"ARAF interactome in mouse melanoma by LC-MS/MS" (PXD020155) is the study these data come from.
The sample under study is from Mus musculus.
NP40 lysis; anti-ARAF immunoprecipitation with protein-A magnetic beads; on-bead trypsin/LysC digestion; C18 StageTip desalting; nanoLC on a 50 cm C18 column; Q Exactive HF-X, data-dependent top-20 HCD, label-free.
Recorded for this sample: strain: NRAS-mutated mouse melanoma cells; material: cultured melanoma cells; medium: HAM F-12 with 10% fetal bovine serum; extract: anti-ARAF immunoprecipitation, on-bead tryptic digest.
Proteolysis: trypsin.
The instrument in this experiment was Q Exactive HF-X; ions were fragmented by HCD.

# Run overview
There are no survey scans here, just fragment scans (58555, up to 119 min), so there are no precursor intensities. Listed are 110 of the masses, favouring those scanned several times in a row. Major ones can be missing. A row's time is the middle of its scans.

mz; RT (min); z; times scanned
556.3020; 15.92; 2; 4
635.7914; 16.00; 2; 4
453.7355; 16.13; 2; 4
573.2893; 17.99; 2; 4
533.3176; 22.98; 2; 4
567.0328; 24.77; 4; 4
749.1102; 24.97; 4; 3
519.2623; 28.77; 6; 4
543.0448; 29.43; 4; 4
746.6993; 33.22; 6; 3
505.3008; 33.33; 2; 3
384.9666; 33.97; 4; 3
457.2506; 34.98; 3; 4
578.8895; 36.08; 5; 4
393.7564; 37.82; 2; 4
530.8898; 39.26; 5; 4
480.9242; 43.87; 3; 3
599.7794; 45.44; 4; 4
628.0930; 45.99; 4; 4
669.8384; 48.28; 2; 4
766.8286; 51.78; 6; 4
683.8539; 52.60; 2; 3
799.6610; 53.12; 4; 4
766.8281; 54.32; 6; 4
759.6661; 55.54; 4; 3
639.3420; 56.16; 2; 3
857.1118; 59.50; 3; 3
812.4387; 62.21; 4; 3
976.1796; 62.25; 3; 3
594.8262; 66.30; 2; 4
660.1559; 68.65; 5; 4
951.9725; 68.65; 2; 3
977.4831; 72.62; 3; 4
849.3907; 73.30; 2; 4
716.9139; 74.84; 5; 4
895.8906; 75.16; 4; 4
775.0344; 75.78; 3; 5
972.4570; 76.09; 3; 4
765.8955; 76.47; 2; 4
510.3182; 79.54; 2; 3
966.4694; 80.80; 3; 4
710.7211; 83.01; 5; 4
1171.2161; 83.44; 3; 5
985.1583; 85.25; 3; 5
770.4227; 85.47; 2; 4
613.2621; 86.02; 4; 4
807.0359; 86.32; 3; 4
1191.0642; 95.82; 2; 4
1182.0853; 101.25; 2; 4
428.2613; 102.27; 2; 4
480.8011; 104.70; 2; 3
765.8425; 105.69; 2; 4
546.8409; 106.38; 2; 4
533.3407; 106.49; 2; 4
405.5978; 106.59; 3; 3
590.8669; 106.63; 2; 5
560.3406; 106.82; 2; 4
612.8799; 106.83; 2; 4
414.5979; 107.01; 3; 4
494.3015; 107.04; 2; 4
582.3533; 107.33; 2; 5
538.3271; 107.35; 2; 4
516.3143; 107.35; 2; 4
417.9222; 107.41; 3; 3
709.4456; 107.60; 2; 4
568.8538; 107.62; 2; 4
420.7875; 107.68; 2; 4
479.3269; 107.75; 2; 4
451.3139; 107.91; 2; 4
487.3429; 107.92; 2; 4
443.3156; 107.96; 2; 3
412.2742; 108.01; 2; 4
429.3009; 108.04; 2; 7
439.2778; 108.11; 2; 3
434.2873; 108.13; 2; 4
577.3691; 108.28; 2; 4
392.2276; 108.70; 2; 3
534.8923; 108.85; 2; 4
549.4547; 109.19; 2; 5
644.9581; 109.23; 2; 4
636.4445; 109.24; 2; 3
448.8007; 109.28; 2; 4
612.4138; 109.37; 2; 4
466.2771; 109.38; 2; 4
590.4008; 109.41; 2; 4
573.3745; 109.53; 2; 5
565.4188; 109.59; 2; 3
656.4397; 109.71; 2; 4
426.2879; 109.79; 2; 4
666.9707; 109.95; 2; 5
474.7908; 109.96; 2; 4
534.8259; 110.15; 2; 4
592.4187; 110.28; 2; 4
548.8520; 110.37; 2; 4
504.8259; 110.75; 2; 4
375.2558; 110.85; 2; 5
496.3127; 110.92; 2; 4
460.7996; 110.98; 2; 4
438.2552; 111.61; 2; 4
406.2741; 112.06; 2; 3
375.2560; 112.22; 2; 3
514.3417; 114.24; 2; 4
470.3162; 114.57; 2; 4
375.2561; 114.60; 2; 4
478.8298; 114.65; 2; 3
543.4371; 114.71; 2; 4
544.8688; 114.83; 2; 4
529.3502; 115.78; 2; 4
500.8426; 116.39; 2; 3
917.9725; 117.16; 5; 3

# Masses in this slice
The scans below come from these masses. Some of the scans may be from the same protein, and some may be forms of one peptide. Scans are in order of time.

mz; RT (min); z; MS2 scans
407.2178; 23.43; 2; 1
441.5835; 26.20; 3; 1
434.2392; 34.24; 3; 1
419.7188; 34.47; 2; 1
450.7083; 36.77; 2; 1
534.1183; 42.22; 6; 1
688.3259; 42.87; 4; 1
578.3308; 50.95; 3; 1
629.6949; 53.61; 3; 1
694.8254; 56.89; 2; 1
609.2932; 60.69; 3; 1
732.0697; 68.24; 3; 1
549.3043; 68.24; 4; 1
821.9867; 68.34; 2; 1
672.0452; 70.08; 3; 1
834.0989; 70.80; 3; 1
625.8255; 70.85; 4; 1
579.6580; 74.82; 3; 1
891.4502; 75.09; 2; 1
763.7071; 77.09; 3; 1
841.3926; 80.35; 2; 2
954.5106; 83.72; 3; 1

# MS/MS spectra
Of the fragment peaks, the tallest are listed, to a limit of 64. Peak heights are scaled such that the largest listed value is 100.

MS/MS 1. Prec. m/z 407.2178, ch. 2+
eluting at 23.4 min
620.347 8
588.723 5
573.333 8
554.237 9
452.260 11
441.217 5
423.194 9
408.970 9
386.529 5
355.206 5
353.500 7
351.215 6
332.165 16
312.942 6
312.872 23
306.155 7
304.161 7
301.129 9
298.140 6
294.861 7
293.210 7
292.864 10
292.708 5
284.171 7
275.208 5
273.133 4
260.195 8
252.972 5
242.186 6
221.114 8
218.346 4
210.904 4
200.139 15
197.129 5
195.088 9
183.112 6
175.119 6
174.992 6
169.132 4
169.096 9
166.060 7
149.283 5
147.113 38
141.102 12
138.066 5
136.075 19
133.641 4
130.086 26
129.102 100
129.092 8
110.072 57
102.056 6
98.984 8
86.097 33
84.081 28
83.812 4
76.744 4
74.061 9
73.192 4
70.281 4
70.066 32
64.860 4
Ion assignments:
  147.113 y1 +K
  260.195 y2 +L
  195.088 b2 +HG
  423.194 b4 +VE
  554.237 b5 +M
  129.102 y1-H2O
  130.086 y1-NH3
  242.186 y2-H2O
  84.081 imm. K-NH3
  86.097 imm. L/I
  102.056 imm. E
  110.072 imm. H
First choice: HGVEMLK
ID confidence: 90%
Protein: Transient receptor potential cation channel subfamily M member 7 (Trpm7, Q923J1)

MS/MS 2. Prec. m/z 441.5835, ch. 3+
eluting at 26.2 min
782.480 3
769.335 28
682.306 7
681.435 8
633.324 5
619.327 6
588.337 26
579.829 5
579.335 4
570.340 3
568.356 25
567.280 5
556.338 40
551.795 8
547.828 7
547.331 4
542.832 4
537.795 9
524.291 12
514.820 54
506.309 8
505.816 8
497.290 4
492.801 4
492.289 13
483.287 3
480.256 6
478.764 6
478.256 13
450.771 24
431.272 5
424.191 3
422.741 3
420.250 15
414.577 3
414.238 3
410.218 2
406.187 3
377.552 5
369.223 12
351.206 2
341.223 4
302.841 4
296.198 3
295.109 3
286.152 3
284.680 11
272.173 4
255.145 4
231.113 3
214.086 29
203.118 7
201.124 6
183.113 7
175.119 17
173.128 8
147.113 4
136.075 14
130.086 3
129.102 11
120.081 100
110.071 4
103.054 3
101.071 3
Ion assignments:
  147.113 y1 +K
  431.272 y3 +QR
  514.820 y8(2+)
  588.337 y9(2+) +M(+15.99)
  295.109 b2 +FM(+15.99)
  129.102 y1-H2O
  130.086 y1-NH3
  414.238 y3-NH3
  505.816 y8-H2O(2+)
  506.309 y8-NH3(2+)
  556.338 y9-CH4SO(2+)
  579.335 y9-H2O(2+)
  579.829 y9-NH3(2+)
  231.113 b2-CH4SO
  420.250 precursor-CH4SO(3+)
  101.071 imm. Q
  120.081 imm. F
First choice: FM(+15.99)TNRLLQRK
ID confidence: 90%
Protein: Small ribosomal subunit protein eS24 (Rps24, P62849)

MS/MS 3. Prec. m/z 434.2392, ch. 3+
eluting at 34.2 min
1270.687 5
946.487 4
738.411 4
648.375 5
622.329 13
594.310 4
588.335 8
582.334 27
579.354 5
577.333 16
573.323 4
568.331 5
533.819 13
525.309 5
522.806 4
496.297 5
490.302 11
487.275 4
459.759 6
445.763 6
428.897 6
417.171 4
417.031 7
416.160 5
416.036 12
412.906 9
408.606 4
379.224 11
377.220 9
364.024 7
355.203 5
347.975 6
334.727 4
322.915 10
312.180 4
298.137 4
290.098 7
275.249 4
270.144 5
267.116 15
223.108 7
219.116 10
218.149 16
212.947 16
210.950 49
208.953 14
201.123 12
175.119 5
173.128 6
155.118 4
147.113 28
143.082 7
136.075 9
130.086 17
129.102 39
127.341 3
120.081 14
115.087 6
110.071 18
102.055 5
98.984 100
Ion assignments:
  147.113 y1 +K
  218.149 y2 +A
  355.203 y3 +H
  377.220 y6(2+) +ERL
  490.302 y8(2+) +LL
  533.819 y9(2+) +S
  577.333 y10(2+) +S
  946.487 b8
  129.102 y1-H2O
  130.086 y1-NH3
  201.123 y2-NH3
  525.309 y9-NH3(2+)
  568.331 y10-H2O(2+)
  417.171 b4-H2O
  412.906 precursor-CH4SO(3+)
  102.055 imm. E
  110.071 imm. H
First choice: M(+15.99)SSLLERLHAK
ID confidence: 99%
Protein: Mediator of RNA polymerase II transcription subunit 1 (Med1, Q925J9)

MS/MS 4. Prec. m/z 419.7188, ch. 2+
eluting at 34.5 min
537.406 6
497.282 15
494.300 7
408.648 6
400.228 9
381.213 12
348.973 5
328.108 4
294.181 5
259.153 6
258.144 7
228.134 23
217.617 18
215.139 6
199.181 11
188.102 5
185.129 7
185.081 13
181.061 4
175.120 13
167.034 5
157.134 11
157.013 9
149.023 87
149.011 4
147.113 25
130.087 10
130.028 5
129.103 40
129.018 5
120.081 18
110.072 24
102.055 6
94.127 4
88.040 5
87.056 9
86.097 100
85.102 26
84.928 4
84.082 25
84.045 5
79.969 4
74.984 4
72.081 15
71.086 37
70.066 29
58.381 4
Ion assignments: no ion series assigned
First choice: unknown

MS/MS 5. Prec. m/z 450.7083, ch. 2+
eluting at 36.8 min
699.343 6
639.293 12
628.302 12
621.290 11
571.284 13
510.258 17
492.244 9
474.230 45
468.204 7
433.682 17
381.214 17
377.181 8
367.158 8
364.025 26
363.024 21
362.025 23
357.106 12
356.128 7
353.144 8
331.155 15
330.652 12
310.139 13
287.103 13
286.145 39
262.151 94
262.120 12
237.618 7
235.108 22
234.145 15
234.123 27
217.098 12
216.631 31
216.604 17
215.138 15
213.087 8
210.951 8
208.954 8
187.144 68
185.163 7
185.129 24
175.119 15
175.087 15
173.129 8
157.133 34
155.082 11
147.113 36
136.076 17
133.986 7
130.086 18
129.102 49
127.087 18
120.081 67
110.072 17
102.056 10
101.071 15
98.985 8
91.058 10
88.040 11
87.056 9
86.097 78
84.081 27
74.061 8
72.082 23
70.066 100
Ion assignments:
  147.113 y1 +K
  234.145 y2 +S
  381.214 y3 +F
  510.258 y4 +E
  639.293 y5 +E
  262.120 b2 +NF
  129.102 y1-H2O
  130.086 y1-NH3
  492.244 y4-H2O
  621.290 y5-H2O
  87.056 a1
  234.123 a2
  84.081 imm. K-NH3
  102.056 imm. E
  120.081 imm. F
First choice: NFEEFSK
ID confidence: 85%
Protein: Mediator of RNA polymerase II transcription subunit 1 (Med1, Q925J9)
Probable second peptide in the scan: IAPPDGTAGPPDSR/3 at m/z 450.89, with y1 175.119, b2 185.129, y2 262.151, y3 377.181, y4 474.230, y5 571.284, y6 628.302, y7 699.343

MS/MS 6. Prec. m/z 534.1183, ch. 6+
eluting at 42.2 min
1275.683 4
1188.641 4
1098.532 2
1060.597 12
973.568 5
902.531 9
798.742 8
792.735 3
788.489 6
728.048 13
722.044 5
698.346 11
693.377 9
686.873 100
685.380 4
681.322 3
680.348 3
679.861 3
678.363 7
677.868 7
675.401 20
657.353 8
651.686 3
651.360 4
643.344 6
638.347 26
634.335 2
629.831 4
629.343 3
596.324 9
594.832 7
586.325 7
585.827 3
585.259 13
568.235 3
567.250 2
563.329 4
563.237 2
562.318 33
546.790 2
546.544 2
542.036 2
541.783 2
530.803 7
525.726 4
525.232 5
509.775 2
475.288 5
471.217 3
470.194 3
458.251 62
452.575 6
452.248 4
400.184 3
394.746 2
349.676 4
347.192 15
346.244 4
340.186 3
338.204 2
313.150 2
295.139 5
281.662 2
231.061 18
Ion assignments:
  596.324 y6
  693.377 y7 +P
  347.192 y7(2+)
  509.775 y10(2+) +PDL
  340.186 y10(3+)
  657.353 b17(3+)
  728.048 b19(3+) +PD
  798.742 b21(3+) +PD
  452.248 y9-H2O(2+)
First choice: ELRPQGLPRPKPERDAEPDPDLPGGGLHR
ID confidence: 60%
Protein: a variant or close relative of Zinc finger protein 593 (Znf593, Q9DB42), if the peptide is right

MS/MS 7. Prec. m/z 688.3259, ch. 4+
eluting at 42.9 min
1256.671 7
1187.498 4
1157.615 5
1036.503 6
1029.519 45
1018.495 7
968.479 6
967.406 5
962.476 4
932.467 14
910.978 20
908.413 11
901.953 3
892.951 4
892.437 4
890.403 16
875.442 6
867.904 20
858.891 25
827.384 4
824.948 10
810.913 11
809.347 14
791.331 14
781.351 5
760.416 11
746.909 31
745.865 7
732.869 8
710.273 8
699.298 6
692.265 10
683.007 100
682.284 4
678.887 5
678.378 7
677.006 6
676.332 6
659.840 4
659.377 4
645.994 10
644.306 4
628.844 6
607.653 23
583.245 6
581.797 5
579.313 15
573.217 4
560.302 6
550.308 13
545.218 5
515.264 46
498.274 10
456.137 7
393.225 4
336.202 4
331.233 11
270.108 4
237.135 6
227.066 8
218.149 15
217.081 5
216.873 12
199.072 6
Ion assignments:
  218.149 y2 +AK
  962.476 y9
  676.332 y12(2+) +NFQ
  732.869 y13(2+) +I
  810.913 y15(2+) +GV
  892.437 y16(2+) +Y
  583.245 b5
  781.351 b7 +PT
  967.406 b9 +DA
  1187.498 b11 +YG
First choice: HTEQSPTDAYGVINFQGGSHSYRAK
ID confidence: 90%
Protein: Transient receptor potential cation channel subfamily M member 7 (Trpm7, Q923J1)

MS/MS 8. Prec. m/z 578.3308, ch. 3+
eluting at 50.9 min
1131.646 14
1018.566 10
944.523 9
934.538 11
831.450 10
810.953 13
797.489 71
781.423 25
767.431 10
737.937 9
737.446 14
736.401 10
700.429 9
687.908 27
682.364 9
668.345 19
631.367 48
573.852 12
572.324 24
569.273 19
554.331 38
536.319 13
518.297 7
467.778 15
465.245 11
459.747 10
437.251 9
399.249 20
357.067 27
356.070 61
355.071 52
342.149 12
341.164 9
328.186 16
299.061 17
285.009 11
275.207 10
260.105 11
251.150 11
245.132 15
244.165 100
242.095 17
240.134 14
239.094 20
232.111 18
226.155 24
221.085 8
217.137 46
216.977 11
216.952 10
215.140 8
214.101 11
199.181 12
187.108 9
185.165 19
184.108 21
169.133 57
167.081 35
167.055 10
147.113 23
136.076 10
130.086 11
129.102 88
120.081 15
Ion assignments:
  147.113 y1 +K
  244.165 y2 +P
  700.429 y7
  797.489 y8 +P
  399.249 y8(2+)
  934.538 y9 +H
  467.778 y9(2+)
  573.852 y11(2+) +VL
  631.367 y12(2+) +D
  687.908 y13(2+) +I
  737.446 y14(2+) +V
  260.105 b2 +QM
  129.102 y1-H2O
  130.086 y1-NH3
  226.155 y2-H2O
  242.095 b2-H2O
  341.164 b3-H2O
  342.149 b3-NH3
  569.273 b5-H2O
  668.345 b6-H2O
  781.423 b7-H2O
  459.747 b8-H2O(2+)
  736.401 b14-H2O(2+)
  232.111 a2
  572.324 precursor-H2O(3+)
  328.186 int VID
  465.245 int DVLH
  554.331 int PGKATV
First choice: QMVIDVLHPGKATVPK
ID confidence: 99%
Protein: Small ribosomal subunit protein eS24 (Rps24, P62849)

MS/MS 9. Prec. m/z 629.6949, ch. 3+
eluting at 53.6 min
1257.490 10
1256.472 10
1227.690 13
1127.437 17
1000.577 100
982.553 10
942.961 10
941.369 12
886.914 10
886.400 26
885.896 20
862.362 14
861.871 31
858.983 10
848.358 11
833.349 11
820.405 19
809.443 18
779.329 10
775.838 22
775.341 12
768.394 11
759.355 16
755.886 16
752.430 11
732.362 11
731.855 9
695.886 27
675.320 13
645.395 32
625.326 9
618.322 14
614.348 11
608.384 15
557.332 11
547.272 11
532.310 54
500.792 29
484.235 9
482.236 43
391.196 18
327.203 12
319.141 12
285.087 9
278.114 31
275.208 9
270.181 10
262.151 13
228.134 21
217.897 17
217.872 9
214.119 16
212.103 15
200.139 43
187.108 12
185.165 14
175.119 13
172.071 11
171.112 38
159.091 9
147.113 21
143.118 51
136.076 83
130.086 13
Ion assignments:
  147.113 y1 +K
  1000.577 y9
  500.792 y9(2+)
  557.332 y10(2+) +L
  1227.690 y11 +N
  614.348 y11(2+)
  695.886 y12(2+) +Y
  752.430 y13(2+) +L
  809.443 y14(2+) +N
  858.983 y15(2+) +V
  171.112 b2 +GL
  270.181 b3 +V
  130.086 y1-NH3
  982.553 y9-H2O
  143.118 a2
  327.203 int LVN
  391.196 int NLY
  625.326 int PGDNKL
  136.076 imm. Y
First choice: GLVNLYNLPGDNKLKTK
ID confidence: 98%
Protein: Mediator of RNA polymerase II transcription subunit 1 (Med1, Q925J9)

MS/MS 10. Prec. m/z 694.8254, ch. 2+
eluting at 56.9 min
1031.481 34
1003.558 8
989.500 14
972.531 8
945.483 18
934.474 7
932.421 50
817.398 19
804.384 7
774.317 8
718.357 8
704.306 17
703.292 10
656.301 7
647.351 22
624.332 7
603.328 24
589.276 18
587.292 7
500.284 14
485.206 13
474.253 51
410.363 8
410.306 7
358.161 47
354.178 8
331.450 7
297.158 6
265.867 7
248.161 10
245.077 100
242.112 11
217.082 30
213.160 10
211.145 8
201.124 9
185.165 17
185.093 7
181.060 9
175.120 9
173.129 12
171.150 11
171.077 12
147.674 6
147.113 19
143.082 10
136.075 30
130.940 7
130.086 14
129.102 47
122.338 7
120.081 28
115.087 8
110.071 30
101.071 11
Ion assignments:
  147.113 y1 +K
  248.161 y2 +T
  474.253 y4 +PE
  589.276 y5 +D
  704.306 y6 +D
  817.398 y7 +I
  932.421 y8 +D
  1031.481 y9 +V
  245.077 b2 +DE
  358.161 b3 +I
  129.102 y1-H2O
  130.086 y1-NH3
  217.082 a2
  185.165 int IV-CO
  213.160 int IV
First choice: DEIVDIDDPETK
ID confidence: 99%
Protein: Transient receptor potential cation channel subfamily M member 7 (Trpm7, Q923J1)

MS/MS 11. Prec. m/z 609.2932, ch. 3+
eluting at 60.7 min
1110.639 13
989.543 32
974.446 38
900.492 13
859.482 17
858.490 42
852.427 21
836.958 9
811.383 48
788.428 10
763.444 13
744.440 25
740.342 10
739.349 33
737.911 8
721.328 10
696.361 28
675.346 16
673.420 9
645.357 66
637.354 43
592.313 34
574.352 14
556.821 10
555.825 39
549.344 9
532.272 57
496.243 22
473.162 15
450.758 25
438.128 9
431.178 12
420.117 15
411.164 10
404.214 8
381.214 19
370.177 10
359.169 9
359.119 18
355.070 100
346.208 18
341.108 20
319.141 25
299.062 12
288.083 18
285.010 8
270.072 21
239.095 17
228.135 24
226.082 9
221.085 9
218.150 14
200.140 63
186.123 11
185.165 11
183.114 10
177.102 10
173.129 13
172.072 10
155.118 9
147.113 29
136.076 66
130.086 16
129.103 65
Ion assignments:
  147.113 y1 +K
  218.150 y2 +A
  381.214 y3 +Y
  496.243 y4 +D
  696.361 y6 +SL
  811.383 y7 +D
  974.446 y8 +Y
  592.313 b6
  739.349 b7 +M(+15.99)
  370.177 b7(2+)
  852.427 b8 +I
  129.103 y1-H2O
  130.086 y1-NH3
  200.140 y2-H2O
  675.346 b7-CH4SO
  721.328 b7-H2O
  788.428 b8-CH4SO
  431.178 int DSLD
  136.076 imm. Y
First choice: KTTGFGM(+15.99)IYDSLDYAK
ID confidence: 99%
Protein: Small ribosomal subunit protein eS24 (Rps24, P62849)

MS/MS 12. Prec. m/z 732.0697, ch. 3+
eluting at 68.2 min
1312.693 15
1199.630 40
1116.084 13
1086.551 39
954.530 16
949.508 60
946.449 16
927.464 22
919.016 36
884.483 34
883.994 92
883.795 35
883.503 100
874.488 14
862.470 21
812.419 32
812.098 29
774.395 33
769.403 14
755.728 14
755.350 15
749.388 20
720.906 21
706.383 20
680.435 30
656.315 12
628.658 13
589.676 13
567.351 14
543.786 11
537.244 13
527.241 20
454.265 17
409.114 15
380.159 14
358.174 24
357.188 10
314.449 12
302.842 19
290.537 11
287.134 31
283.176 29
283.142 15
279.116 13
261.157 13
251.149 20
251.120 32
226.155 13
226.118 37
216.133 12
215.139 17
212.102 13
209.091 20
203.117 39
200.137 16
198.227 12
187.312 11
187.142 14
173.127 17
Ion assignments:
  706.383 y6
  949.508 y9 +GSV
  1086.551 y10 +H
  543.786 y10(2+)
  1199.630 y11 +L
  720.906 y13(2+) +KI
  883.503 y16(2+) +PLD
  919.016 y17(2+) +A
  954.530 y18(2+) +A
  287.134 b3 +ATN
  358.174 b4 +A
  874.488 y8-H2O
  454.265 int PLDK
  567.351 int PLDKI
  680.435 int PLDKIL
First choice: ATNAAPLDKILHGSVGYLTPR
ID confidence: 90%
Protein: Mediator of RNA polymerase II transcription subunit 1 (Med1, Q925J9)

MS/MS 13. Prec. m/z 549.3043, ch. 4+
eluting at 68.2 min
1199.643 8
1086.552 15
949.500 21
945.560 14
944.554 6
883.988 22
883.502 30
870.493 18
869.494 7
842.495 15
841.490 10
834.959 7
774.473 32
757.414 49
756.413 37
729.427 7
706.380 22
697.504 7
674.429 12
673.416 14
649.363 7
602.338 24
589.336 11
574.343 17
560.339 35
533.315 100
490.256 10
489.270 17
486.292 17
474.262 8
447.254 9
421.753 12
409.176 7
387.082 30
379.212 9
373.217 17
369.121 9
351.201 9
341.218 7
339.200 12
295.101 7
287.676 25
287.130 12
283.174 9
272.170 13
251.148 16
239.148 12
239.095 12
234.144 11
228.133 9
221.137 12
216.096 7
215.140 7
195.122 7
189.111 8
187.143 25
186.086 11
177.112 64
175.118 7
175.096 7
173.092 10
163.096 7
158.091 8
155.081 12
The same neutral mass as scan 12, at another charge and at about the same time. The peaks in common include that scan's b3, y6, y9, y10, y11 and y16(2+).
Ion assignments:
  175.118 y1 +R
  272.170 y2 +P
  373.217 y3 +T
  486.292 y4 +L
  649.363 y5 +Y
  706.380 y6 +G
  949.500 y9 +GSV
  1086.552 y10 +H
  1199.643 y11 +L
  834.959 y15(2+)
  883.502 y16(2+) +P
  589.336 y16(3+)
  173.092 b2 +AT
  287.130 b3 +N
  158.091 y1-NH3
  155.081 b2-H2O
  489.270 b10-H2O(2+)
First choice: ATNAAPLDKILHGSVGYLTPR
ID confidence: 99%
Protein: Mediator of RNA polymerase II transcription subunit 1 (Med1, Q925J9)
Probable second peptide in the scan: AFRNIPGITLLNVSK/3 at m/z 548.33, with y2 234.144, y4 447.254, y5 560.339, b5 602.338, y6 673.416, b7 756.413, b8 869.494

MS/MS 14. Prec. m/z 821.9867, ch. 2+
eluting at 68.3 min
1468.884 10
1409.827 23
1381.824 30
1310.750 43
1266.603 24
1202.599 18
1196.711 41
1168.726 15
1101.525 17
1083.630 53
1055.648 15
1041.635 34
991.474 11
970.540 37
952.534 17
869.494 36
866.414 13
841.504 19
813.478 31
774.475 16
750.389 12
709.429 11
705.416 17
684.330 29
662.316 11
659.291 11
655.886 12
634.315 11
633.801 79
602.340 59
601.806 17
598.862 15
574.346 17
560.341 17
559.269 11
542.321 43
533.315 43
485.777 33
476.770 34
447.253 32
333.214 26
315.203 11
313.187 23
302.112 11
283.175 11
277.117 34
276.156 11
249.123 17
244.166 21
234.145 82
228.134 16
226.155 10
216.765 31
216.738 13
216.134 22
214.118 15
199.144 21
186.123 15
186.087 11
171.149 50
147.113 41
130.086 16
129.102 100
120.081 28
Ion assignments:
  147.113 y1 +K
  234.145 y2 +S
  333.214 y3 +V
  447.253 y4 +N
  560.341 y5 +L
  774.475 y7 +TL
  1041.635 y10 +PGI
  602.340 b5
  869.494 b8 +PGI
  970.540 b9 +T
  485.777 b9(2+)
  1083.630 b10 +L
  542.321 b10(2+)
  1196.711 b11 +L
  598.862 b11(2+)
  1310.750 b12 +N
  655.886 b12(2+)
  1409.827 b13 +V
  705.416 b13(2+)
  129.102 y1-H2O
  130.086 y1-NH3
  216.134 y2-H2O
  315.203 y3-H2O
  952.534 b9-H2O
  476.770 b9-H2O(2+)
  533.315 b10-H2O(2+)
  574.346 a5
  841.504 a8
  1168.726 a11
  1381.824 a13
  813.478 precursor-NH3(2+)
  186.123 int NV-CO
  214.118 int NV
  228.134 int NI
  120.081 imm. F
First choice: AFRNIPGITLLNVSK
ID confidence: 99%
Protein: Large ribosomal subunit protein uL4 (Rpl4, Q9D8E6)

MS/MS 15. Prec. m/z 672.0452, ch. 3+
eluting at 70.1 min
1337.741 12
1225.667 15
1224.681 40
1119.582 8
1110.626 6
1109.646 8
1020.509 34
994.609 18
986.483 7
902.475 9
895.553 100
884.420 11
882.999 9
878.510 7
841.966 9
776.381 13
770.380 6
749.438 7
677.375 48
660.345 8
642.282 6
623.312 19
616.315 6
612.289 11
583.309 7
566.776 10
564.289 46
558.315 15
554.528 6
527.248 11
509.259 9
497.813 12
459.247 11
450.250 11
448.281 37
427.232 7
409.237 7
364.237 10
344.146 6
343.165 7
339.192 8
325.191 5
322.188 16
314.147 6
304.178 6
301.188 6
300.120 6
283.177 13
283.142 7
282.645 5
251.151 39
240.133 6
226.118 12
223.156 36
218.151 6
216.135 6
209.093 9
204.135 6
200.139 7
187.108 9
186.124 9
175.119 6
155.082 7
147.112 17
Ion assignments:
  147.112 y1 +K
  895.553 y7
  448.281 y7(2+)
  994.609 y8 +V
  497.813 y8(2+)
  1109.646 y9 +D
  1224.681 y10 +D
  1337.741 y11 +I
  251.151 b2 +HL
  322.188 b3 +A
  450.250 b4 +Q
  564.289 b5 +N
  282.645 b5(2+)
  677.375 b6 +L
  339.192 b6(2+)
  1020.509 b9 +IDD
  1119.582 b10 +V
  878.510 y7-NH3
  304.178 b3-H2O
  660.345 b6-NH3
  223.156 a2
  314.147 int AQN
  344.146 int IDD
  427.232 int LAQN
First choice: HLAQNLIDDVPVRPLWK
ID confidence: 99%
Protein: Transient receptor potential cation channel subfamily M member 7 (Trpm7, Q923J1)

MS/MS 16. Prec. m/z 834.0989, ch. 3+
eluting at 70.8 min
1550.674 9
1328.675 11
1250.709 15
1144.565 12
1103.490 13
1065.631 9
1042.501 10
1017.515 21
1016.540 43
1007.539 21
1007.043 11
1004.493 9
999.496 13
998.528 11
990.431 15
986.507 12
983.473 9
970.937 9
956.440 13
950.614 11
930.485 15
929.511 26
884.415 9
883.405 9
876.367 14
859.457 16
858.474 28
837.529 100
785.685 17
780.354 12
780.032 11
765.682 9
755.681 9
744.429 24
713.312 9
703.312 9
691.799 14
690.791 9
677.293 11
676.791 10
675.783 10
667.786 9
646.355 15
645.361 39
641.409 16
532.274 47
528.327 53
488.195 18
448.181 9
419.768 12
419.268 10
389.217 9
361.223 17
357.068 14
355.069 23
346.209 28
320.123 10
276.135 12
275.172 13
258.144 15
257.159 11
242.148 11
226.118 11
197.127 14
Ion assignments:
  528.327 y4
  641.409 y5 +I
  837.529 y7 +PV
  419.268 y7(2+)
  950.614 y8 +L
  1065.631 y9 +D
  1250.709 y11 +GQ
  1007.043 y17(2+)
  488.195 b4
  713.312 b6 +PQ
  876.367 b7 +Y
  990.431 b8 +N
  1103.490 b9 +L
  1550.674 b13
  998.528 y17-NH3(2+)
  448.181 int FGQD
  1007.539 y17(2+) isotope
First choice: DEKDPQYNLFGQDLPVIPQRK
ID confidence: 98%
Protein: Transient receptor potential cation channel subfamily M member 7 (Trpm7, Q923J1)

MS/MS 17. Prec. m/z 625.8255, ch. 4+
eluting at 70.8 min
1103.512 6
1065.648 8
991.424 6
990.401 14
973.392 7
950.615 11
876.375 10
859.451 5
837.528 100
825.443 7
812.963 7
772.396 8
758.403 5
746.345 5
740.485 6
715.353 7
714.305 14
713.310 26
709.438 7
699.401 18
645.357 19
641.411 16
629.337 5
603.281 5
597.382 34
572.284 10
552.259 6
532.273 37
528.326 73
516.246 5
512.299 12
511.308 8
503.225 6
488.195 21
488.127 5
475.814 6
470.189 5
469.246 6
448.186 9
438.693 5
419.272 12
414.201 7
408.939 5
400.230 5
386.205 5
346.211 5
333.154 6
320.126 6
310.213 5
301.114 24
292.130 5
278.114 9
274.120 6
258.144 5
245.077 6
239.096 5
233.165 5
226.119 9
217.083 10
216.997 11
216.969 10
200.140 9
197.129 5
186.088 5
The same neutral mass as scan 16, in a different charge state and at about the same time. The peaks in common include scan 16's b7, b9, y4, y5, y7, y7(2+), y8 and y9.
Ion assignments:
  528.326 y4
  641.411 y5 +I
  740.485 y6 +V
  837.528 y7 +P
  419.272 y7(2+)
  950.615 y8 +L
  475.814 y8(2+)
  1065.648 y9 +D
  699.401 y12(2+) +FGQ
  812.963 y14(2+) +NL
  245.077 b2 +DE
  488.195 b4 +KD
  713.310 b6 +PQ
  876.375 b7 +Y
  438.693 b7(2+)
  990.401 b8 +N
  1103.512 b9 +L
  552.259 b9(2+)
  511.308 y4-NH3
  470.189 b4-H2O
  973.392 b8-NH3
  217.083 a2
  186.088 int GQ
  197.129 int PV
  226.119 int PQ
  258.144 int EK
  278.114 int YN
  292.130 int QY
  301.114 int GQD
  310.213 int LPV
  333.154 int FGQ
  414.201 int GQDL
  448.186 int FGQD
  503.225 int PQYN
First choice: DEKDPQYNLFGQDLPVIPQRK
ID confidence: 99%
Protein: Transient receptor potential cation channel subfamily M member 7 (Trpm7, Q923J1)

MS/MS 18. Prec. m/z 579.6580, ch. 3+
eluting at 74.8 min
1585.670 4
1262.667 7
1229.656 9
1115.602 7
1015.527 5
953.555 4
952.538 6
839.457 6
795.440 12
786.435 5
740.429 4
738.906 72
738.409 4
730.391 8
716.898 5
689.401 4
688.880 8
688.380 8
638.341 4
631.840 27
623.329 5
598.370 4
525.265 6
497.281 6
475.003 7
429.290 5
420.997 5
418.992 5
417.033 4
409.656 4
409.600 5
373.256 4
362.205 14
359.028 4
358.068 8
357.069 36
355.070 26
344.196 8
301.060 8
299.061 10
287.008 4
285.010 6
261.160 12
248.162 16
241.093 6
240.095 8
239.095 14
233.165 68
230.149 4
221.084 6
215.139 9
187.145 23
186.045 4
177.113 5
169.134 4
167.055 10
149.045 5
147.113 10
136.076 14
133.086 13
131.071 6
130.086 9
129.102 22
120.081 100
Ion assignments:
  147.113 y1 +K
  248.162 y2 +T
  525.265 y4 +YN
  638.341 y5 +L
  1262.667 y10
  631.840 y10(2+)
  738.906 y12(2+) +TI
  795.440 y13(2+) +L
  261.160 b2 +FL
  362.205 b3 +T
  688.380 b11(2+)
  129.102 y1-H2O
  130.086 y1-NH3
  230.149 y2-H2O
  623.329 y10-NH3(2+)
  730.391 y12-NH3(2+)
  786.435 y13-H2O(2+)
  344.196 b3-H2O
  953.555 b8-NH3
  233.165 a2
  187.145 int LT-CO
  215.139 int LT
  738.409 int PRLEEL
  120.081 imm. F
  136.076 imm. Y
  688.880 b11(2+) isotope
First choice: FLTIPRLEELYNTK
ID confidence: 99%
Protein: Transient receptor potential cation channel subfamily M member 7 (Trpm7, Q923J1) (or a close relative)

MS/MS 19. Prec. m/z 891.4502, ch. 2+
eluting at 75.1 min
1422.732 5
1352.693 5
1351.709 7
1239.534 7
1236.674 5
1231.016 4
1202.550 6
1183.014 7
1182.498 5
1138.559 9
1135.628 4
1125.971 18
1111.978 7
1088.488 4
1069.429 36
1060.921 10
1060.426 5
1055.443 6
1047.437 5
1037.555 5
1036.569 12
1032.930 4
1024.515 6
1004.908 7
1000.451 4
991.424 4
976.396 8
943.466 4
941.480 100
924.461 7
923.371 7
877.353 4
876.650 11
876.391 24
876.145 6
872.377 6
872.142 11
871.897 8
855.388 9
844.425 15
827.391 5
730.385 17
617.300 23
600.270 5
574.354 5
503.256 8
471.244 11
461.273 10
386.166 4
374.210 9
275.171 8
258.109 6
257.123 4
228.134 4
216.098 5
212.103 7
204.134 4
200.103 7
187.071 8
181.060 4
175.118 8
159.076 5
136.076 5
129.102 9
Ion assignments:
  204.134 y2 +GK
  275.171 y3 +A
  461.273 y5 +SV
  574.354 y6 +I
  1036.569 y10
  1135.628 y11 +V
  1236.674 y12 +T
  1351.709 y13 +D
  1422.732 y14 +A
  129.102 y1-H2O
First choice: GSSQADTVDFSIISVAGK
ID confidence: 90%
Protein: Mediator of RNA polymerase II transcription subunit 1 (Med1, Q925J9)

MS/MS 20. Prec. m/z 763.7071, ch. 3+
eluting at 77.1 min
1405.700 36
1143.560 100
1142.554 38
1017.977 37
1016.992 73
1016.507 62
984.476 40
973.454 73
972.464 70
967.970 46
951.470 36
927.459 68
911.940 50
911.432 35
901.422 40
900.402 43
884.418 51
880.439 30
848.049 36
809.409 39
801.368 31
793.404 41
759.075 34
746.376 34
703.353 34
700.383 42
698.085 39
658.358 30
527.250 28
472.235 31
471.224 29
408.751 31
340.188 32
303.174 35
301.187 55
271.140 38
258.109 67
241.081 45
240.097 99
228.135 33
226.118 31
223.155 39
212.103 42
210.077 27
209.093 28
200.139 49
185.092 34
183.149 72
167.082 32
Ion assignments:
  1405.700 y13
  703.353 y13(2+)
  911.432 y17(2+)
  967.970 y18(2+) +L
  1016.507 y19(2+) +P
  258.109 b2 +EQ
  884.418 b8
  200.139 y2-H2O
  240.097 b2-H2O
  241.081 b2-NH3
  880.439 b17-H2O(2+)
  340.188 int PLE
  471.224 int PLEM
  911.940 y17(2+) isotope
First choice: EQPLEMGVHSMVAAPLSM(+15.99)FAK
ID confidence: 85%
Protein: Transcription initiation factor TFIID subunit 2 (Taf2, B9EJX5)

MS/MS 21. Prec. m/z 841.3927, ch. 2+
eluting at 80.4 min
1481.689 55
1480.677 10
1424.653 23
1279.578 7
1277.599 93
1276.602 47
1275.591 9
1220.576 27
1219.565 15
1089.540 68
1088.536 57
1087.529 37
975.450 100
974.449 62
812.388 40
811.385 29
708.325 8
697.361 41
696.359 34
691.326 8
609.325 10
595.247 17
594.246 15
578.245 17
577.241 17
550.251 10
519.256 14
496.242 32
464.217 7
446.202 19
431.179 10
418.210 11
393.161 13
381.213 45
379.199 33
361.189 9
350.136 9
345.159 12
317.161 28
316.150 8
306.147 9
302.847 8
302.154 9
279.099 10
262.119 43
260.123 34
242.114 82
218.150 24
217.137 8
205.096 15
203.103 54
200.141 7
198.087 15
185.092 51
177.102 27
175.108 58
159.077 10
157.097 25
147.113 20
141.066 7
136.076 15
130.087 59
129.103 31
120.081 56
Against scan 11, this peptide measures about 144.09 Da lighter. The peaks in common include scan 11's y1, y2, y3, y4, y6, y7 and y8.
Ion assignments:
  147.113 y1 +K
  218.150 y2 +A
  381.213 y3 +Y
  496.242 y4 +D
  609.325 y5 +L
  696.359 y6 +S
  811.385 y7 +D
  974.449 y8 +Y
  1087.529 y9 +I
  1275.591 y11 +GM
  203.103 b2 +TT
  260.123 b3 +G
  464.217 b5 +FG
  129.103 y1-H2O
  130.087 y1-NH3
  200.141 y2-H2O
  185.092 b2-H2O
  242.114 b3-H2O
  446.202 b5-H2O
  577.241 b6-H2O
  175.108 a2
  141.066 int TG-H2O
  159.077 int TG
  177.102 int GF-CO
  205.096 int GF
  262.119 int GFG
  279.099 int YD
  302.154 int GMI
  306.147 int TGF
  316.150 int DSL
  350.136 int DYA
  393.161 int GFGM
  431.179 int DSLD
  120.081 imm. F
  136.076 imm. Y
First choice: TTGFGMIYDSLDYAK
ID confidence: 99%
Protein: Small ribosomal subunit protein eS24 (Rps24, P62849)

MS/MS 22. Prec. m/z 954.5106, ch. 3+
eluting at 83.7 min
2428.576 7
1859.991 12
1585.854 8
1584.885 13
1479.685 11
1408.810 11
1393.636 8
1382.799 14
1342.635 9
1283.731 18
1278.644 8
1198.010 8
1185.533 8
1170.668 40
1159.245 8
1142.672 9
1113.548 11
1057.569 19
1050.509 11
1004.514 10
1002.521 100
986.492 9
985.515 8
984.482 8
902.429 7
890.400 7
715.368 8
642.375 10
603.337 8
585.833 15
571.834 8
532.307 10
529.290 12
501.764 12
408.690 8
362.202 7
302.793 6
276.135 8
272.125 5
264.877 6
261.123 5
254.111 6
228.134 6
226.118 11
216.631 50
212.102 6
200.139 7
Ion assignments:
  362.202 y3 +SQK
  532.307 y5 +GL
  603.337 y6 +A
  1002.521 y10
  501.764 y10(2+)
  1479.685 y14
  1057.569 b9
  529.290 b9(2+)
  1170.668 b10 +I
  585.833 b10(2+)
  1283.731 b11 +I
  642.375 b11(2+)
  1382.799 b12 +V
  1584.885 b14 +SD
  1859.991 b16 +FQ
  1113.548 y11-NH3
  200.139 int NI-CO
  226.118 int QP
  228.134 int NI
  254.111 int PSS-H2O
  272.125 int PSS
  276.135 int FQ
First choice: FVENIRQLGIIVSDFQPSSQAGLSQK
ID confidence: 90%
Protein: Mediator of RNA polymerase II transcription subunit 10 (Med10, Q9CXU0)

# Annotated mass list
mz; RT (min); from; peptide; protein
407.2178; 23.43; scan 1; HGVEMLK; Trpm7
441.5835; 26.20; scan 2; FM(+15.99)TNRLLQRK; Rps24
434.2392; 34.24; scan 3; M(+15.99)SSLLERLHAK; Med1
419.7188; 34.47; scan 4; unknown; -
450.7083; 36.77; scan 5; NFEEFSK; Med1
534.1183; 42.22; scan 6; ELRPQGLPRPKPERDAEPDPDLPGGGLHR (uncertain); a variant or close relative of Znf593, if the peptide is right
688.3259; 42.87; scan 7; HTEQSPTDAYGVINFQGGSHSYRAK; Trpm7
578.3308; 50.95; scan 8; QMVIDVLHPGKATVPK; Rps24
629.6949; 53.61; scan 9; GLVNLYNLPGDNKLKTK; Med1
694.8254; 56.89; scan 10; DEIVDIDDPETK; Trpm7
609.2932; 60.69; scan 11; KTTGFGM(+15.99)IYDSLDYAK; Rps24
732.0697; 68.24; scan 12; ATNAAPLDKILHGSVGYLTPR; Med1
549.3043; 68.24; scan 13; ATNAAPLDKILHGSVGYLTPR; Med1
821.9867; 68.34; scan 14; AFRNIPGITLLNVSK; Rpl4
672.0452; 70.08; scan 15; HLAQNLIDDVPVRPLWK; Trpm7
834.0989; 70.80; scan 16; DEKDPQYNLFGQDLPVIPQRK; Trpm7
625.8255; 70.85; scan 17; DEKDPQYNLFGQDLPVIPQRK; Trpm7
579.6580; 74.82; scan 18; FLTIPRLEELYNTK; Trpm7 (or a close relative)
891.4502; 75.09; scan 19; GSSQADTVDFSIISVAGK; Med1
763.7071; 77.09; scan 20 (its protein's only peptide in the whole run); EQPLEMGVHSMVAAPLSM(+15.99)FAK; Taf2 (rests on one peptide)
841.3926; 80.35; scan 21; TTGFGMIYDSLDYAK; Rps24
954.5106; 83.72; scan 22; FVENIRQLGIIVSDFQPSSQAGLSQK; Med10

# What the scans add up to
- Scans 1, 7, 10, 15, 16, 17 and 18: 6 peptides of Transient receptor potential cation channel subfamily M member 7 (Trpm7, Q923J1). These scans cover residues 83-107, 468-481, 605-616, 1273-1289, 1320-1340 and 1369-1375 of its 1863 residues. 1 of the peptides could also come from a close relative.
- Scans 2, 8, 11 and 21: 4 peptides of Small ribosomal subunit protein eS24 (Rps24, P62849). These scans cover residues 12-37 and 68-83 of its 133 residues.
- Scans 3, 5, 9, 12, 13 and 19: 5 peptides of Mediator of RNA polymerase II transcription subunit 1 (Med1, Q925J9). These scans cover residues 16-26, 146-152, 156-172, 194-214 and 922-939 of its 1575 residues.